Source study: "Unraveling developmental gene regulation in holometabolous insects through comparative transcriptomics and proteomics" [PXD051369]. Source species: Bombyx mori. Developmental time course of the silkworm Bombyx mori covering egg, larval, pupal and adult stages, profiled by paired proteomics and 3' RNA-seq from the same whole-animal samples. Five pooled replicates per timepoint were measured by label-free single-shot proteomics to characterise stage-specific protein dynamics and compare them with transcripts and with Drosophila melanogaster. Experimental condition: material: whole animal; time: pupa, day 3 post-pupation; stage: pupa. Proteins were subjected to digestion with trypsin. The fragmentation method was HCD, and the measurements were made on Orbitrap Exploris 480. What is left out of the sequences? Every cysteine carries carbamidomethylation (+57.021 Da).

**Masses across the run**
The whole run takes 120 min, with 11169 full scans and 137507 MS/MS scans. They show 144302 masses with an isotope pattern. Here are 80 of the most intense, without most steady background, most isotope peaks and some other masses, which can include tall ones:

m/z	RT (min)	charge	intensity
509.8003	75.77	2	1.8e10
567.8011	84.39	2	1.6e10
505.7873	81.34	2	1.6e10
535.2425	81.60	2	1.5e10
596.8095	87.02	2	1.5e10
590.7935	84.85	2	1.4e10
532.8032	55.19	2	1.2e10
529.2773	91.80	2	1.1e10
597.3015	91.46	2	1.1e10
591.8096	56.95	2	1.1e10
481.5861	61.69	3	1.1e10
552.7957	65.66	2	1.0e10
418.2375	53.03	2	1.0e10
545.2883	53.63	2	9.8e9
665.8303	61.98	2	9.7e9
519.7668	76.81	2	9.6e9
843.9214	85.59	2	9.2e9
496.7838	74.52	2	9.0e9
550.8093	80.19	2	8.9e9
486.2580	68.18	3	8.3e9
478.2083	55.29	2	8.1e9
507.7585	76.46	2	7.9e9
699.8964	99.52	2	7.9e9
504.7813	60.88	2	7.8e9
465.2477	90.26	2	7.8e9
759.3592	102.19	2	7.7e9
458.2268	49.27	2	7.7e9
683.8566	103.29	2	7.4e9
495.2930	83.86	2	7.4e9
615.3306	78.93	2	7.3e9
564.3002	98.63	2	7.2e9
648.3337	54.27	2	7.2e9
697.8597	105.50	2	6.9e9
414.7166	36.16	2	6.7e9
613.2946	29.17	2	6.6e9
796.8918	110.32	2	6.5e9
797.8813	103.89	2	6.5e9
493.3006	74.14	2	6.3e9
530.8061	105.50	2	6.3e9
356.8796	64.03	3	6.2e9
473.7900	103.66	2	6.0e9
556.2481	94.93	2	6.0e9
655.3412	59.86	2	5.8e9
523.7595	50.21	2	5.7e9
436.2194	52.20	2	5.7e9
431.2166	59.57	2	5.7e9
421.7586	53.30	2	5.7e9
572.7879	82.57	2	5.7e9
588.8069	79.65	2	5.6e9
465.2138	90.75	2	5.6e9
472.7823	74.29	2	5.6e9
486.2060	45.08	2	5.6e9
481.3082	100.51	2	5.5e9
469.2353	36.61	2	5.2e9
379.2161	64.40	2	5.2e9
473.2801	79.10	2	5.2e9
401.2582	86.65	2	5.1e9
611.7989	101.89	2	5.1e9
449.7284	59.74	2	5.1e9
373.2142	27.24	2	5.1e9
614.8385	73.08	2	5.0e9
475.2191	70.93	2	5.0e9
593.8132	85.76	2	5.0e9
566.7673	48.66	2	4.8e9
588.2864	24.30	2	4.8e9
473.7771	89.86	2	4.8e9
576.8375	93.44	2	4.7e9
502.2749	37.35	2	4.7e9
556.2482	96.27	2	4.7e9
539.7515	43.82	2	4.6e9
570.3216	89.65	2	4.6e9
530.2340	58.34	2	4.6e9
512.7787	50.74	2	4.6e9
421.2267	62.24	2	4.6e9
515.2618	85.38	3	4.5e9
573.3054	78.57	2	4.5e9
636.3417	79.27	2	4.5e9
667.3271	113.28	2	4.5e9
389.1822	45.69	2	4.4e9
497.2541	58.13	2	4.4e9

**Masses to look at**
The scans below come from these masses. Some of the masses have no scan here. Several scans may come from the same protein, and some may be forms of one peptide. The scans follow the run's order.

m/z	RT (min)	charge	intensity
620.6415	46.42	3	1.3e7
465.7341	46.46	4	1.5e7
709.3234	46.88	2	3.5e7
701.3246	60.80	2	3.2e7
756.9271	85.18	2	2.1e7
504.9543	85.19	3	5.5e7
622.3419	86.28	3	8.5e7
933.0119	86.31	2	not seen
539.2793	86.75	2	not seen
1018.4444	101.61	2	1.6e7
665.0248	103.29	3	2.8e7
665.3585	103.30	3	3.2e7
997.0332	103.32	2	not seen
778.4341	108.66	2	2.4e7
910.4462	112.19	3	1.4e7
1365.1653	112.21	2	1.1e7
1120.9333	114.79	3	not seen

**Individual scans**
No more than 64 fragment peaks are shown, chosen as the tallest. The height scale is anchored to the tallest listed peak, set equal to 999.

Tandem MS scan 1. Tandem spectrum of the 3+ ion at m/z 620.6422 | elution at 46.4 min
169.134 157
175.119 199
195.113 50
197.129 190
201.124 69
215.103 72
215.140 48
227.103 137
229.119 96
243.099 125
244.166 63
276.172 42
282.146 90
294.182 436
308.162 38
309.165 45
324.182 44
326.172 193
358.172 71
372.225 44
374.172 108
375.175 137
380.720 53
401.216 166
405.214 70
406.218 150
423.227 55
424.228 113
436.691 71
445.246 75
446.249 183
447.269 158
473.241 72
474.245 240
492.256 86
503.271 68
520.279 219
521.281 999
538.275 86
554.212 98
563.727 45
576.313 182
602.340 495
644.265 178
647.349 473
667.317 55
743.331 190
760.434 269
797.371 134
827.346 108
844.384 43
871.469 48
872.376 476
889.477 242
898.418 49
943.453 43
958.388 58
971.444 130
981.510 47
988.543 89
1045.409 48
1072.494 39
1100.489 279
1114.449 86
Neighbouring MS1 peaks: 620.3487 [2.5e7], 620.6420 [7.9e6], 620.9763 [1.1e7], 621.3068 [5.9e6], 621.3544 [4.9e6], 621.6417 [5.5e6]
Top candidate: GERGDEVEVEIAESGKR
ID confidence: almost certain
From: Myosin heavy chain, non-muscle (A0A8R2QZ55)
Annotated peaks: y1 at 175.119 | y6++ at 324.182 | y7++ at 380.720 | b8++ at 436.691 | y8++ at 445.246 | y4 at 447.269 | y5 at 576.313 | b6 at 644.265 | y6 at 647.349 | b7 at 743.331 | y7 at 760.434 | a8 at 844.384 | y8-H2O at 871.469 | b8 at 872.376 | y8 at 889.477 | a9 at 943.453 | b9 at 971.444 | y9 at 988.543 | a10 at 1072.494 | b10 at 1100.489

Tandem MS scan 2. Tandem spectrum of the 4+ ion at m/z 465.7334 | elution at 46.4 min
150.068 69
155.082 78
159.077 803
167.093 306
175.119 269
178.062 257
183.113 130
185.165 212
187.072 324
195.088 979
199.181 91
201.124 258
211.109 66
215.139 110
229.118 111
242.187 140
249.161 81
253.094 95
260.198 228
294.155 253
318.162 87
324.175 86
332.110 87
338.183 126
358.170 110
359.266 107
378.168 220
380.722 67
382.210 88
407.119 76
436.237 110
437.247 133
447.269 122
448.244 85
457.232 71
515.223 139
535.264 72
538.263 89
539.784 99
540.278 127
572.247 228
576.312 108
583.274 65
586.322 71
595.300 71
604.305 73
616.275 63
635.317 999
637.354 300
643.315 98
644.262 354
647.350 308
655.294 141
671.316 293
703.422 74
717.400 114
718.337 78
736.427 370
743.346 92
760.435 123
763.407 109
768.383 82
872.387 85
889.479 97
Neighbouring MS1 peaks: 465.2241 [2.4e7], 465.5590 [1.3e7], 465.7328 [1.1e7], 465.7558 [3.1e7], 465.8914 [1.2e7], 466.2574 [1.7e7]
The same neutral mass as scan 1, in a different charge state and at about the same time. The peaks in common include that scan's y1, y4, y5, y6, y6++, y7, y7++ and y8.
Top candidate: GERGDEVEVEIAESGKR
ID confidence: almost certain
From: Myosin heavy chain, non-muscle (A0A8R2QZ55)
Annotated peaks: a2 at 159.077 | y1 at 175.119 | b2 at 187.072 | y6++ at 324.175 | y7++ at 380.722 | y8-H2O++ at 436.237 | y4 at 447.269 | internal EVEV at 457.232 | b5 at 515.223 | y5 at 576.312 | a6 at 616.275 | b6 at 644.262 | y6 at 647.350 | y7 at 760.435 | b8 at 872.387 | y8 at 889.479
Likely interfering peptide: GHVYDVLK, 2+, precursor 465.76. Ions: b2 at 195.088 | y2 at 260.198 | b3 at 294.155 | y3 at 359.266 | b5 at 572.247 | y5 at 637.354 | b6 at 671.316 | y6 at 736.427

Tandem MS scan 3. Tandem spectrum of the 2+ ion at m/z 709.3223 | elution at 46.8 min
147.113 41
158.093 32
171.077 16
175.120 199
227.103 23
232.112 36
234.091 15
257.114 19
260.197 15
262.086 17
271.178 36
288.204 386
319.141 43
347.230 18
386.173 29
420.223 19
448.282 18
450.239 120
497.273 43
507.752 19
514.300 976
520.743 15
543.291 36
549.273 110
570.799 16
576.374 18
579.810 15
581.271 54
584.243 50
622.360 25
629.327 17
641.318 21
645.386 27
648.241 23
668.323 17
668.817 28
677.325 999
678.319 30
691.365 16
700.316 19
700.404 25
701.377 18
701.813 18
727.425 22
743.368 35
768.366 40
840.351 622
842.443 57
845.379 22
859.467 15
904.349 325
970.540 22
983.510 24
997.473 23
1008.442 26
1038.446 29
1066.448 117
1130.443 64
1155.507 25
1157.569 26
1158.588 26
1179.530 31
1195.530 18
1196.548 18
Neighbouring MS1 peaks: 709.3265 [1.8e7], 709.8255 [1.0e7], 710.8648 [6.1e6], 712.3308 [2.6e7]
Top candidate: [Acetyl]-VDM[Oxidation]DRNDPELR
ID confidence: almost certain
From: Myosin heavy chain, non-muscle (A0A8R2QZ55)
Annotated peaks: y1-NH3 at 158.093 | y1 at 175.120 | internal PE at 227.103 | b2 at 257.114 | y2-NH3 at 271.178 | y2 at 288.204 | y7++ at 450.239 | y4-NH3 at 497.273 | y8++ at 507.752 | y4 at 514.300 | y9-CH4SO++ at 549.273 | y9++ at 581.271 | y5 at 629.327 | parent-CH4SO++ at 677.325 | parent-H2O++ at 700.316 | y6 at 743.368 | b7-CH4SO at 840.351 | b7 at 904.349 | y8-NH3 at 997.473 | b9-CH4SO at 1066.448 | b9 at 1130.443 | b10-CH4SO at 1179.530

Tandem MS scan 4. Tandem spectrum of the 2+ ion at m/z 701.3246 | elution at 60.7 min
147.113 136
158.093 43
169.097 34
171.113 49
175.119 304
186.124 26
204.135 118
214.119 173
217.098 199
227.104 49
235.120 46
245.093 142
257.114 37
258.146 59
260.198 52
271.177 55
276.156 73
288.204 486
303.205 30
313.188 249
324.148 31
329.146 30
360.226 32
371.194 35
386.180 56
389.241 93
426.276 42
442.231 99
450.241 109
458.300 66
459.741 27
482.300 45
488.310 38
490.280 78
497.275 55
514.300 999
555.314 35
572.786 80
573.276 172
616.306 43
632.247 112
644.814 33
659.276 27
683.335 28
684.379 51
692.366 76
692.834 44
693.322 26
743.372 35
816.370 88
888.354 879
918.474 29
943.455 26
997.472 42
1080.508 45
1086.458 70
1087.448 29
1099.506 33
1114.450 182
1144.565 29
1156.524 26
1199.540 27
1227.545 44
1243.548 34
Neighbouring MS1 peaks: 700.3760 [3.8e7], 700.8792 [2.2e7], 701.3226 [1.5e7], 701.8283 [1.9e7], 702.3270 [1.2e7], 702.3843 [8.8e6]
Compared with scan 3, this peptide measures about 16.00 Da lighter. Recurring here: that scan's b2, y1, y2, y4, y6 and y7++. Moved by the same mass, divided by the ion's charge: scan 3's b7 to 888.354, b9 to 1114.450, y9++ to 573.276.
Top candidate: [Acetyl]-VDMDRNDPELR
ID confidence: almost certain
From: Myosin heavy chain, non-muscle (A0A8R2QZ55)
Annotated peaks: y1-NH3 at 158.093 | y1 at 175.119 | internal PE at 227.104 | b2 at 257.114 | y2-NH3 at 271.177 | y2 at 288.204 | internal DRN at 386.180 | y7++ at 450.241 | y4-NH3 at 497.275 | y4 at 514.300 | y9++ at 573.276 | y6 at 743.372 | b7 at 888.354 | y8-NH3 at 997.472 | a9 at 1086.458 | b9 at 1114.450 | a10 at 1199.540 | b10 at 1227.545 | y10-NH3 at 1243.548

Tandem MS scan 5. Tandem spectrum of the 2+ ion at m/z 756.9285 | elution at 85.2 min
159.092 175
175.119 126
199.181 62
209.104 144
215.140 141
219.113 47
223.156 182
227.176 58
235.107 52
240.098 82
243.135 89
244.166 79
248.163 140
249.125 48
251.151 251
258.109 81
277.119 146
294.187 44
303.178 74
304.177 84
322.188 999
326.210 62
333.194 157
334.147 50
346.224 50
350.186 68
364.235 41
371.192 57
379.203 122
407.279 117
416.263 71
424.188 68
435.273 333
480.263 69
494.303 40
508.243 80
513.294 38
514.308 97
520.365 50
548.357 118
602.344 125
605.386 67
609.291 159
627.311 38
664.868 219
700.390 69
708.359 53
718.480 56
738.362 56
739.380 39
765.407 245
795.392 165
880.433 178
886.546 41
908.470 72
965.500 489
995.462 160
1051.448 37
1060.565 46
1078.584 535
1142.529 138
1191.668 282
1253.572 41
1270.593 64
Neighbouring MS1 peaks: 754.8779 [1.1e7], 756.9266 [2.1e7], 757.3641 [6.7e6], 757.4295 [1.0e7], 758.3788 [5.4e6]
Top candidate: IAHLLGLSVTEMTK
ID confidence: almost certain
From: Myosin heavy chain, non-muscle (A0A8R2QZ55)
Annotated peaks: internal LL-CO at 199.181 | internal AH at 209.104 | internal HL-CO at 223.156 | internal LL at 227.176 | y2 at 248.163 | internal HL at 251.151 | b3-H2O at 304.177 | b3 at 322.188 | internal HLL at 364.235 | y3 at 379.203 | a4 at 407.279 | b4 at 435.273 | b10-H2O++ at 494.303 | y4 at 508.243 | a5 at 520.365 | b5 at 548.357 | b6 at 605.386 | y5 at 609.291 | y12++ at 664.868 | y13++ at 700.390 | y6 at 708.359 | y7 at 795.392 | b9-H2O at 886.546 | y8 at 908.470 | y9 at 965.500 | y10-H2O at 1060.565 | y10 at 1078.584 | y11 at 1191.668

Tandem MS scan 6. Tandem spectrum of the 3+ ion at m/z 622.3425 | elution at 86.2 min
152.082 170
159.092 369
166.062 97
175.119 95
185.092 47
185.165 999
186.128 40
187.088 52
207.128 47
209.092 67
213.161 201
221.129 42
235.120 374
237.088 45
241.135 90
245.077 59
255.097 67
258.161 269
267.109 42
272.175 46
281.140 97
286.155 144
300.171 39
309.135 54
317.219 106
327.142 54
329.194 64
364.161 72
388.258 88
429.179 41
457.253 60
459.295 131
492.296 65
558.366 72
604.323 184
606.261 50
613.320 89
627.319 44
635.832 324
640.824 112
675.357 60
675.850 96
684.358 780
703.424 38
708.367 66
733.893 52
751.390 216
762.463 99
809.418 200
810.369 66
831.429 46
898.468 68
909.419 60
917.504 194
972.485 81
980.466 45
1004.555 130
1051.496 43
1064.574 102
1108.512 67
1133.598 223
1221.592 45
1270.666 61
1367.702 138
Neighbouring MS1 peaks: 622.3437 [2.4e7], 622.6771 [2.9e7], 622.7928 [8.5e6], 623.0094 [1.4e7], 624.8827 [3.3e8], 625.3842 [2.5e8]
Top candidate: LVWVPHENQGFVAAGIK
ID confidence: almost certain
From: Myosin heavy chain, non-muscle (A0A8R2QZ55)
Annotated peaks: imm(W) at 159.092 | a2 at 185.165 | b2 at 213.161 | internal PH at 235.120 | internal VW-CO at 258.161 | internal HE at 267.109 | internal VW at 286.155 | y3 at 317.219 | internal PHE at 364.161 | y4 at 388.258 | y5 at 459.295 | y6 at 558.366 | internal PHENQ at 606.261 | y12-NH3++ at 627.319 | y12++ at 635.832 | y13-H2O++ at 675.357 | y13-NH3++ at 675.850 | y13++ at 684.358 | y14++ at 733.893 | y10 at 1004.555 | y11 at 1133.598 | y12 at 1270.666 | y13 at 1367.702
Likely interfering peptide: EDTFFFQGPR, 2+, precursor 622.29. Ions: y1 at 175.119 | b2 at 245.077 | y2 at 272.175 | y3 at 329.194 | y4 at 457.253 | y5 at 604.323 | y6 at 751.390

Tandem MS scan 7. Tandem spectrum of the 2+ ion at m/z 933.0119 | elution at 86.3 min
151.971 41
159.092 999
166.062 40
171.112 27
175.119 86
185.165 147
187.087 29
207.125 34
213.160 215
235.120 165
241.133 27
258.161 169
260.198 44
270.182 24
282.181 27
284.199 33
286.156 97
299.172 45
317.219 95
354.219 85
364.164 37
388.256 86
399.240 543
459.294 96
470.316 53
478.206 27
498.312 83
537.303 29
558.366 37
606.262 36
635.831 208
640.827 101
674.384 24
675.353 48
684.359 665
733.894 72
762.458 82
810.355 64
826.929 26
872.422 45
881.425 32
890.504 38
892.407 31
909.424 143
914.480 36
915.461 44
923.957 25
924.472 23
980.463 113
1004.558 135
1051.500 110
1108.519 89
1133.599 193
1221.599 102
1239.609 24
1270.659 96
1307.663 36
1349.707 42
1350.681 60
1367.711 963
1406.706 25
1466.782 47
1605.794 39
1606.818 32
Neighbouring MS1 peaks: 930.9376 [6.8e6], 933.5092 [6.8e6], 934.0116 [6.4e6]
The same neutral mass as scan 6, in a different charge state and at about the same time. The peaks in common include scan 6's y6, y10, y11, y12, y12++, y13, y13++ and y14++.
Top candidate: LVWVPHENQGFVAAGIK
ID confidence: almost certain
From: Myosin heavy chain, non-muscle (A0A8R2QZ55)
Annotated peaks: imm(W) at 159.092 | internal VA at 171.112 | a2 at 185.165 | internal PH-CO at 207.125 | b2 at 213.160 | internal PH at 235.120 | internal VW-CO at 258.161 | y2 at 260.198 | internal VW at 286.156 | internal VAAG at 299.172 | y3 at 317.219 | internal PHE at 364.164 | y4 at 388.256 | b3 at 399.240 | y5 at 459.294 | a4 at 470.316 | internal PHEN at 478.206 | b4 at 498.312 | y6 at 558.366 | internal PHENQ at 606.262 | y12++ at 635.831 | y13-H2O++ at 675.353 | y13++ at 684.359 | y14++ at 733.894 | y8 at 762.458 | y15++ at 826.929 | y9 at 890.504 | y10 at 1004.558 | y11 at 1133.599 | y12 at 1270.659 | b11 at 1307.663 | y13-H2O at 1349.707 | y13-NH3 at 1350.681 | y13 at 1367.711 | y14 at 1466.782

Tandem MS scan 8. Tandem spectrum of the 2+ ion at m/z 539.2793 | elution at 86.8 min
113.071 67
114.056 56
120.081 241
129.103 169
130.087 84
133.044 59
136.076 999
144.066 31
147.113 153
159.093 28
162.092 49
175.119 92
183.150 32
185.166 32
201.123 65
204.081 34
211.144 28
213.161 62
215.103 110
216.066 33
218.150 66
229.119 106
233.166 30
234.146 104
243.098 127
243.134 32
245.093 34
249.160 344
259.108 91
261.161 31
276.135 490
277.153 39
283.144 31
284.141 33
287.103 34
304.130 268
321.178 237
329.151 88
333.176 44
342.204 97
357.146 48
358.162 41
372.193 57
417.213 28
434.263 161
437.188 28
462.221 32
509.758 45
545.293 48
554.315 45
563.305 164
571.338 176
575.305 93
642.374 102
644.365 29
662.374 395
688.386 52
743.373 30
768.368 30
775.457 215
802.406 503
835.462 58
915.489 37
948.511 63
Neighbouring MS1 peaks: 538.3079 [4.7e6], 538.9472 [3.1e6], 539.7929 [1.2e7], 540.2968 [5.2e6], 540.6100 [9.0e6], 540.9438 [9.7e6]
Top candidate: [Acetyl]-AEFILEDAK
ID confidence: more likely than not
From: Myosin heavy chain, non-muscle (A0A8R2QZ55), if the peptide is right
Annotated peaks: b1 at 114.056 | imm(F) at 120.081 | y1-H2O at 129.103 | y1-NH3 at 130.087 | y1 at 147.113 | y2-NH3 at 201.123 | a2 at 215.103 | y2 at 218.150 | b2 at 243.098 | y3 at 333.176 | y4 at 462.221 | y5 at 575.305 | y6 at 688.386 | y7 at 835.462

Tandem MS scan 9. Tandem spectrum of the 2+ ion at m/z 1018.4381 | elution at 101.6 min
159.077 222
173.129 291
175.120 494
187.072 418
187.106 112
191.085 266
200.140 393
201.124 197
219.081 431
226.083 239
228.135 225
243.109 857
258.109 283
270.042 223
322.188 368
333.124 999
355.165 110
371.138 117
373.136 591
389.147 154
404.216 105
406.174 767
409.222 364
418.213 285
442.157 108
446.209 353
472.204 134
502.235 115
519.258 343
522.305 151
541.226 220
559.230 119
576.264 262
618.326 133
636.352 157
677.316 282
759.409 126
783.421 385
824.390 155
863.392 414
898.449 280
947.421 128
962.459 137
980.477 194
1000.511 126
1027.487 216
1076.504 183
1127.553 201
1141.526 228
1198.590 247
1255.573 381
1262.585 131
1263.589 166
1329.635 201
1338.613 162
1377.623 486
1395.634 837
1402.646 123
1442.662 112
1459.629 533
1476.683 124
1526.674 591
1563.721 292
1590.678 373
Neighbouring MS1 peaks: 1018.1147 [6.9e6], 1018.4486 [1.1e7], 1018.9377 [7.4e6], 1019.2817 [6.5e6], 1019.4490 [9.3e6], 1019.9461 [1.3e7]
Top candidate: SMNIMGM[Oxidation]NNEDFNSIFR
ID confidence: almost certain
From: Myosin heavy chain, non-muscle (A0A8R2QZ55)
Annotated peaks: y1 at 175.120 | a2 at 191.085 | b2 at 219.081 | y2 at 322.188 | b3 at 333.124 | a4 at 418.213 | b4 at 446.209 | y4 at 522.305 | y5 at 636.352 | y6 at 783.421 | y7 at 898.449 | y8 at 1027.487 | y9 at 1141.526 | y10 at 1255.573 | y11-CH4SO at 1338.613 | y12-CH4SO at 1395.634 | y12 at 1459.629 | y13-CH4SO at 1526.674 | y13 at 1590.678

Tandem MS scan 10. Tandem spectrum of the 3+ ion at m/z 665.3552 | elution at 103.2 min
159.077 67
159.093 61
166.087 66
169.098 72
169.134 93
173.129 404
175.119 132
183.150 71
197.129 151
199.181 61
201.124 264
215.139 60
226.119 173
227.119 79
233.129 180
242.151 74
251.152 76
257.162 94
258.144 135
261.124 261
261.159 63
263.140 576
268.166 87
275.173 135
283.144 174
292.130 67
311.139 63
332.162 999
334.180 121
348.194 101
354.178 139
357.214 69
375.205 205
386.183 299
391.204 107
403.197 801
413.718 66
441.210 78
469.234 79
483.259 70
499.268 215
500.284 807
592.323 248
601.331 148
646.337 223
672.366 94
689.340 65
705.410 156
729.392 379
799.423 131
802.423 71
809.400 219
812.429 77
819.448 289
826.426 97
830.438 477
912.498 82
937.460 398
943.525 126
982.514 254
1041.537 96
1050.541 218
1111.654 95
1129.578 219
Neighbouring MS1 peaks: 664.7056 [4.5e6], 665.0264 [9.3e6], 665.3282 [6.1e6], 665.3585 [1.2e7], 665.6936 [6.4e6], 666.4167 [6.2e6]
Top candidate: TFHIFYQLLTGATPQQK with an M+1 precursor
ID confidence: almost certain
From: Myosin heavy chain, non-muscle (A0A8R2QZ55)
Annotated peaks: y2-H2O at 257.162 | y2-NH3 at 258.144 | y2 at 275.173 | internal PQQ at 354.178 | b3 at 386.183 | b7++ at 469.234 | y4-NH3 at 483.259 | b4 at 499.268 | y4 at 500.284 | y5 at 601.331 | b5 at 646.337 | y6 at 672.366 | y7 at 729.392 | b6 at 809.400 | y8-H2O at 812.429 | y8 at 830.438 | b7 at 937.460 | y9 at 943.525 | b8 at 1050.541

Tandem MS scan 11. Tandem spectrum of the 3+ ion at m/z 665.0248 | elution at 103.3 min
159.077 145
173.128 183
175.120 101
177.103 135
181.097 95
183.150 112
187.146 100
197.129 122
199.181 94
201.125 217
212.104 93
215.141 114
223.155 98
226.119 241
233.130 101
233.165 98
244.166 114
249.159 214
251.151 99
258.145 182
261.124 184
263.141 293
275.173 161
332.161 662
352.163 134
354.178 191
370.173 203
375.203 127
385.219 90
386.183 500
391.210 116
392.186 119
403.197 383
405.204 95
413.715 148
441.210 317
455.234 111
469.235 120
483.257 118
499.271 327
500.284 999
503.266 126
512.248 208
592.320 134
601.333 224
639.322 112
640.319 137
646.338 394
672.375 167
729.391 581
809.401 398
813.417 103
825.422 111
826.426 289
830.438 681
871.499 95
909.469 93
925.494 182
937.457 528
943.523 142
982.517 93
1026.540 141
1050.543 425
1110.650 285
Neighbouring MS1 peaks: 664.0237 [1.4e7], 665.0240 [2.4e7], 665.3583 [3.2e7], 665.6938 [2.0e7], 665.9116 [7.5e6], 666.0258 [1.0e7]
Top candidate: TFHIFYQLLTGATPQQK
ID confidence: almost certain
From: Myosin heavy chain, non-muscle (A0A8R2QZ55)
Annotated peaks: internal TG at 159.077 | internal LT-CO at 187.146 | internal LT-H2O at 197.129 | internal LT at 215.141 | internal HI-CO at 223.155 | internal PQ at 226.119 | internal HI at 251.151 | y2-NH3 at 258.145 | y2 at 275.173 | internal PQQ at 354.178 | y3-H2O at 385.219 | b3 at 386.183 | b6++ at 405.204 | b7++ at 469.235 | y4-NH3 at 483.257 | b4 at 499.271 | y4 at 500.284 | y5 at 601.333 | b5 at 646.338 | y6 at 672.375 | y7 at 729.391 | b6 at 809.401 | y8-NH3 at 813.417 | y8 at 830.438 | a7 at 909.469 | b7 at 937.457 | y9 at 943.523 | b8 at 1050.543

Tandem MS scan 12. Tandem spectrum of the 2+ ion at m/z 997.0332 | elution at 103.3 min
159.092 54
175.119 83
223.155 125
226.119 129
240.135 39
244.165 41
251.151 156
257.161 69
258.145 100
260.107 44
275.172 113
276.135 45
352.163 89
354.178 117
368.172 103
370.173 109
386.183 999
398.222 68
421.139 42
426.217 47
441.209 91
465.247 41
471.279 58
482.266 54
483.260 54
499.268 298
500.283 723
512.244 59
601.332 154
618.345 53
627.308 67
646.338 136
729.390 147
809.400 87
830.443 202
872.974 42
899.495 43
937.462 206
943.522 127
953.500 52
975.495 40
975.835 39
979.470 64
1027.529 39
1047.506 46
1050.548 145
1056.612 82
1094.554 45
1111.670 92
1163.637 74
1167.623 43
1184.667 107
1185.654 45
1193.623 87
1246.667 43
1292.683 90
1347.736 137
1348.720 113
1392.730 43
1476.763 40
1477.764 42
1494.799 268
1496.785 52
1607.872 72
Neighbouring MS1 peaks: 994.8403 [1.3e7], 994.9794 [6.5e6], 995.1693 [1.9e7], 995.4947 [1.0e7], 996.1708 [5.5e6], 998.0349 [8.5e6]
Same neutral mass as scan 11, at another charge and at about the same time. Recurring here: scan 11's b7, b8, y2, y4, y5, y7, y8 and y9.
Top candidate: TFHIFYQLLTGATPQQK
ID confidence: almost certain
From: Myosin heavy chain, non-muscle (A0A8R2QZ55)
Annotated peaks: internal HI-CO at 223.155 | internal PQ at 226.119 | internal HI at 251.151 | y2-H2O at 257.161 | y2-NH3 at 258.145 | y2 at 275.172 | internal PQQ at 354.178 | b3-H2O at 368.172 | b3 at 386.183 | internal FHI at 398.222 | y4-NH3 at 483.260 | b4 at 499.268 | y4 at 500.283 | y5 at 601.332 | a5 at 618.345 | b5 at 646.338 | y7 at 729.390 | b6 at 809.400 | y8 at 830.443 | y15++ at 872.974 | b7 at 937.462 | y9 at 943.522 | b8 at 1050.548 | y10 at 1056.612 | b9 at 1163.637 | y11 at 1184.667 | b10-H2O at 1246.667 | y12 at 1347.736 | b12 at 1392.730 | b13-NH3 at 1476.763 | y13-NH3 at 1477.764 | y13 at 1494.799 | y14 at 1607.872

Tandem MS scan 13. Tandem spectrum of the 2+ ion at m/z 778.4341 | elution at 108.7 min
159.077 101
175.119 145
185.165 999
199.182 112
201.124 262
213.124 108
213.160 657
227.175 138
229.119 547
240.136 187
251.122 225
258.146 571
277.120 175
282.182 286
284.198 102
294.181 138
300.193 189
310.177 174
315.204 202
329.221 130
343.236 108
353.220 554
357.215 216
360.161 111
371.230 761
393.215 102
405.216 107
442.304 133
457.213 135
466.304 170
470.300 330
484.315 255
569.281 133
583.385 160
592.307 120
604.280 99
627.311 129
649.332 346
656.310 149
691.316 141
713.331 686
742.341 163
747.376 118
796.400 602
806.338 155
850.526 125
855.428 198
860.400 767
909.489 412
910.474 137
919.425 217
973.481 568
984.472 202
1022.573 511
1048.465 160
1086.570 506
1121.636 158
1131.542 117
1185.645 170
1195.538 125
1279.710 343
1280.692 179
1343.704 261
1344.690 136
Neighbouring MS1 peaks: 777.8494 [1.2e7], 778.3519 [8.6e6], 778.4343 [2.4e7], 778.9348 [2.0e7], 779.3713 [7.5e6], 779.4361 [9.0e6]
Top candidate: IVSAVLLFGSM[Oxidation]QFK
ID confidence: almost certain
From: Myosin heavy chain, non-muscle (A0A8R2QZ55)
Annotated peaks: internal SA at 159.077 | a2 at 185.165 | internal LL-CO at 199.182 | b2 at 213.160 | internal LL at 227.175 | internal VSA-H2O at 240.136 | internal VSA at 258.146 | b3-H2O at 282.182 | internal AVL at 284.198 | y2 at 294.181 | b3 at 300.193 | a4 at 343.236 | b4-H2O at 353.220 | internal VSAV at 357.215 | b4 at 371.230 | y3-NH3 at 405.216 | a5 at 442.304 | b5 at 470.300 | y4 at 569.281 | b6 at 583.385 | y6-CH4SO at 649.332 | y5 at 656.310 | y6 at 713.331 | y7-CH4SO at 796.400 | y7 at 860.400 | y8-CH4SO at 909.489 | y8 at 973.481 | y9-CH4SO at 1022.573 | y9 at 1086.570 | y10-CH4SO at 1121.636 | y10 at 1185.645 | y12-CH4SO at 1279.710 | y12 at 1343.704
Likely interfering peptide: LDMFELDSFM[Oxidation]YK, 2+, precursor 777.85. Ions: b2 at 229.119 | y2 at 310.177 | b3 at 360.161 | y3 at 457.213 | y4 at 604.280 | y5 at 691.316 | y6 at 806.338 | y7 at 919.425 | y8 at 1048.465 | y9 at 1195.538

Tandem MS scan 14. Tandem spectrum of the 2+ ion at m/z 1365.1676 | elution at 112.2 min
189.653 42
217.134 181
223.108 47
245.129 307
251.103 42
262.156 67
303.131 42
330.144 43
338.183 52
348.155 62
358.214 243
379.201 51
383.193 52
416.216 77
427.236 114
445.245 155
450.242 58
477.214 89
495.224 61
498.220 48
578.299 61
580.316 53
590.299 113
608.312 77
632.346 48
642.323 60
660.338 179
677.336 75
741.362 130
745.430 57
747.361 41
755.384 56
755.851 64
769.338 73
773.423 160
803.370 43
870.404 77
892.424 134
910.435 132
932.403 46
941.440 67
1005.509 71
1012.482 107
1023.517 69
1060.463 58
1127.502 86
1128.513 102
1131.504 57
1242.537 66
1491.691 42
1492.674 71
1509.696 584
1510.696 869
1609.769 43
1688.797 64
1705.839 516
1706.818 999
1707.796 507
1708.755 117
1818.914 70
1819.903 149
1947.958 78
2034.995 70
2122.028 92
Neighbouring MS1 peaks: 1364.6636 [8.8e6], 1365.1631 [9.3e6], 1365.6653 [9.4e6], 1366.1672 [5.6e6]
Top candidate: SYPFLSSGALPVPGIDDAAEYQATMK with an M+1 precursor
ID confidence: almost certain
From: Myosin heavy chain, non-muscle (A0A8R2QZ55)
Annotated peaks: a2 at 223.108 | b2 at 251.103 | internal SSGA at 303.131 | b3-H2O at 330.144 | b3 at 348.155 | internal PFL at 358.214 | y3 at 379.201 | internal PGID at 383.193 | internal PFLS at 445.245 | y4 at 450.242 | b4-H2O at 477.214 | b4 at 495.224 | internal PGIDD at 498.220 | y5 at 578.299 | a5 at 580.316 | b5-H2O at 590.299 | b5 at 608.312 | b6-H2O at 677.336 | y6 at 741.362 | y7 at 870.404 | b9-H2O at 892.424 | b9 at 910.435 | y8 at 941.440 | b10-H2O at 1005.509 | y9 at 1012.482 | b10 at 1023.517 | y10 at 1127.502 | y10 isotope at 1128.513 | y11 at 1242.537 | y14-H2O at 1491.691 | y14-NH3 at 1492.674 | y14 at 1509.696 | y14 isotope at 1510.696 | y16-NH3 at 1688.797 | y17 at 1818.914 | y17 isotope at 1819.903

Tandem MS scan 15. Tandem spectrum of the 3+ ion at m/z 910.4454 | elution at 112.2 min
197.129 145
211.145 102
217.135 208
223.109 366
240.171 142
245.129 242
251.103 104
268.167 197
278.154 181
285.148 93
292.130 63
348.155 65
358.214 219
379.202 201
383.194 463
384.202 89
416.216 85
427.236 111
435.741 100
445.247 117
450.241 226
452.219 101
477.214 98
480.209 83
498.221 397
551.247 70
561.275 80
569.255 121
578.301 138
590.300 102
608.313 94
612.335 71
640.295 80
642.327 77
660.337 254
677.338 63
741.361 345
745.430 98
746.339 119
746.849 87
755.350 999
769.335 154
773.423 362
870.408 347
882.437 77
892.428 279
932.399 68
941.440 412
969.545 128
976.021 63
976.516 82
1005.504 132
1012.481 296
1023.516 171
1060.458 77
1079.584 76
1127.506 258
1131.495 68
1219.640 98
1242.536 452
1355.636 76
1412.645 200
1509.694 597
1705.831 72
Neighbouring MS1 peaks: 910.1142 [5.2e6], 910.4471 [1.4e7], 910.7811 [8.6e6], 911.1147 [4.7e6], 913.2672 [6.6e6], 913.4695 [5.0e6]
Top candidate: SYPFLSSGALPVPGIDDAAEYQATMK with an M+1 precursor
ID confidence: almost certain
From: Myosin heavy chain, non-muscle (A0A8R2QZ55)
Annotated peaks: internal PV at 197.129 | internal LP at 211.145 | internal PF-CO at 217.135 | a2 at 223.109 | internal PF at 245.129 | b2 at 251.103 | internal PGI at 268.167 | y2 at 278.154 | internal YQ at 292.130 | b3 at 348.155 | internal PFL at 358.214 | y3 at 379.202 | internal PGID at 383.194 | internal PFLS at 445.247 | y4 at 450.241 | b4-H2O at 477.214 | internal PGIDD at 498.221 | y5-NH3 at 561.275 | internal PGIDDA at 569.255 | y5 at 578.301 | b5-H2O at 590.300 | b5 at 608.313 | b6-H2O at 677.338 | y6 at 741.361 | y14-H2O++ at 746.339 | y14-NH3++ at 746.849 | y14++ at 755.350 | y7 at 870.408 | b9-H2O at 892.428 | y8 at 941.440 | b10-H2O at 1005.504 | y9 at 1012.481 | b10 at 1023.516 | y10 at 1127.506 | b12 at 1219.640 | y11 at 1242.536 | y12 at 1355.636 | y13 at 1412.645 | y14 at 1509.694 | y16 at 1705.831

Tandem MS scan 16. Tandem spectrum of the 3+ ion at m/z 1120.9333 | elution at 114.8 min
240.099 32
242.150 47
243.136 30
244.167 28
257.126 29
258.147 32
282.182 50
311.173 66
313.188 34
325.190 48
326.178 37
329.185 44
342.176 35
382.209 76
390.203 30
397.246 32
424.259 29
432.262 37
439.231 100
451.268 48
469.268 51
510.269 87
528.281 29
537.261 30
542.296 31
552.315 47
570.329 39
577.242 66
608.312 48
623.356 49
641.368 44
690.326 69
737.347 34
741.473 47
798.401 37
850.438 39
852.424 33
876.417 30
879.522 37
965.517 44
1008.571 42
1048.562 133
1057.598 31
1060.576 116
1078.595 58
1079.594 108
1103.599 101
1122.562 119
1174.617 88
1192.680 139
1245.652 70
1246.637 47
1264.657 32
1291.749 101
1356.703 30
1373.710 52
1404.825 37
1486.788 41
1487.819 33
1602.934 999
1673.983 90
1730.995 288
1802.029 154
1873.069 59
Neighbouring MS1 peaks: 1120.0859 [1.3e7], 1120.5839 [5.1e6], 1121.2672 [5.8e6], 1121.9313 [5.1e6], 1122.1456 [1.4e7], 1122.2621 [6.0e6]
Top candidate: GSGAGPSPQLIIGELEQQLLQANPILEAFGNAK
ID confidence: about even
From: Myosin heavy chain, non-muscle (A0A8R2QZ55), if the peptide is right
Annotated peaks: b10 at 852.424 | b11 at 965.517 | b12-H2O at 1060.576 | b12 at 1078.595 | b14-H2O at 1246.637 | b14 at 1264.657

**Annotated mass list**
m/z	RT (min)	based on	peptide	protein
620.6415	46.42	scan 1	GERGDEVEVEIAESGKR	Myosin heavy chain, non-muscle (A0A8R2QZ55)
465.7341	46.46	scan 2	GERGDEVEVEIAESGKR	Myosin heavy chain, non-muscle (A0A8R2QZ55)
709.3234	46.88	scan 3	[Acetyl]-VDM[Oxidation]DRNDPELR	Myosin heavy chain, non-muscle (A0A8R2QZ55)
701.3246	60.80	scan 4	[Acetyl]-VDMDRNDPELR	Myosin heavy chain, non-muscle (A0A8R2QZ55)
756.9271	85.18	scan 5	IAHLLGLSVTEMTK	Myosin heavy chain, non-muscle (A0A8R2QZ55)
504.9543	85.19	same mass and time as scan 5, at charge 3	IAHLLGLSVTEMTK	Myosin heavy chain, non-muscle (A0A8R2QZ55)
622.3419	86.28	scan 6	LVWVPHENQGFVAAGIK	Myosin heavy chain, non-muscle (A0A8R2QZ55)
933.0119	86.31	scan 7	LVWVPHENQGFVAAGIK	Myosin heavy chain, non-muscle (A0A8R2QZ55)
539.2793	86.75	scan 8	[Acetyl]-AEFILEDAK (uncertain)	Myosin heavy chain, non-muscle (A0A8R2QZ55), if the peptide is right
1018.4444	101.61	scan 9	SMNIMGM[Oxidation]NNEDFNSIFR	Myosin heavy chain, non-muscle (A0A8R2QZ55)
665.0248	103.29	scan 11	TFHIFYQLLTGATPQQK	Myosin heavy chain, non-muscle (A0A8R2QZ55)
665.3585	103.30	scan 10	TFHIFYQLLTGATPQQK with an M+1 precursor	Myosin heavy chain, non-muscle (A0A8R2QZ55)
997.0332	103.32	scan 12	TFHIFYQLLTGATPQQK	Myosin heavy chain, non-muscle (A0A8R2QZ55)
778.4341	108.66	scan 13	IVSAVLLFGSM[Oxidation]QFK	Myosin heavy chain, non-muscle (A0A8R2QZ55)
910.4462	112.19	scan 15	SYPFLSSGALPVPGIDDAAEYQATMK with an M+1 precursor	Myosin heavy chain, non-muscle (A0A8R2QZ55)
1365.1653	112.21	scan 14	SYPFLSSGALPVPGIDDAAEYQATMK with an M+1 precursor	Myosin heavy chain, non-muscle (A0A8R2QZ55)
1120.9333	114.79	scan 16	GSGAGPSPQLIIGELEQQLLQANPILEAFGNAK (uncertain)	Myosin heavy chain, non-muscle (A0A8R2QZ55), if the peptide is right

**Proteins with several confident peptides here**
- Scans 1, 2, 3, 4, 5, 6, 7, 9, 10, 11, 12, 13, 14 and 15: 8 peptides of Myosin heavy chain, non-muscle (A0A8R2QZ55). These scans cover residues 2-12, 35-68, 285-301, 311-367 and 386-399 of its 1970 residues. Scans 8 and 16 may belong here too.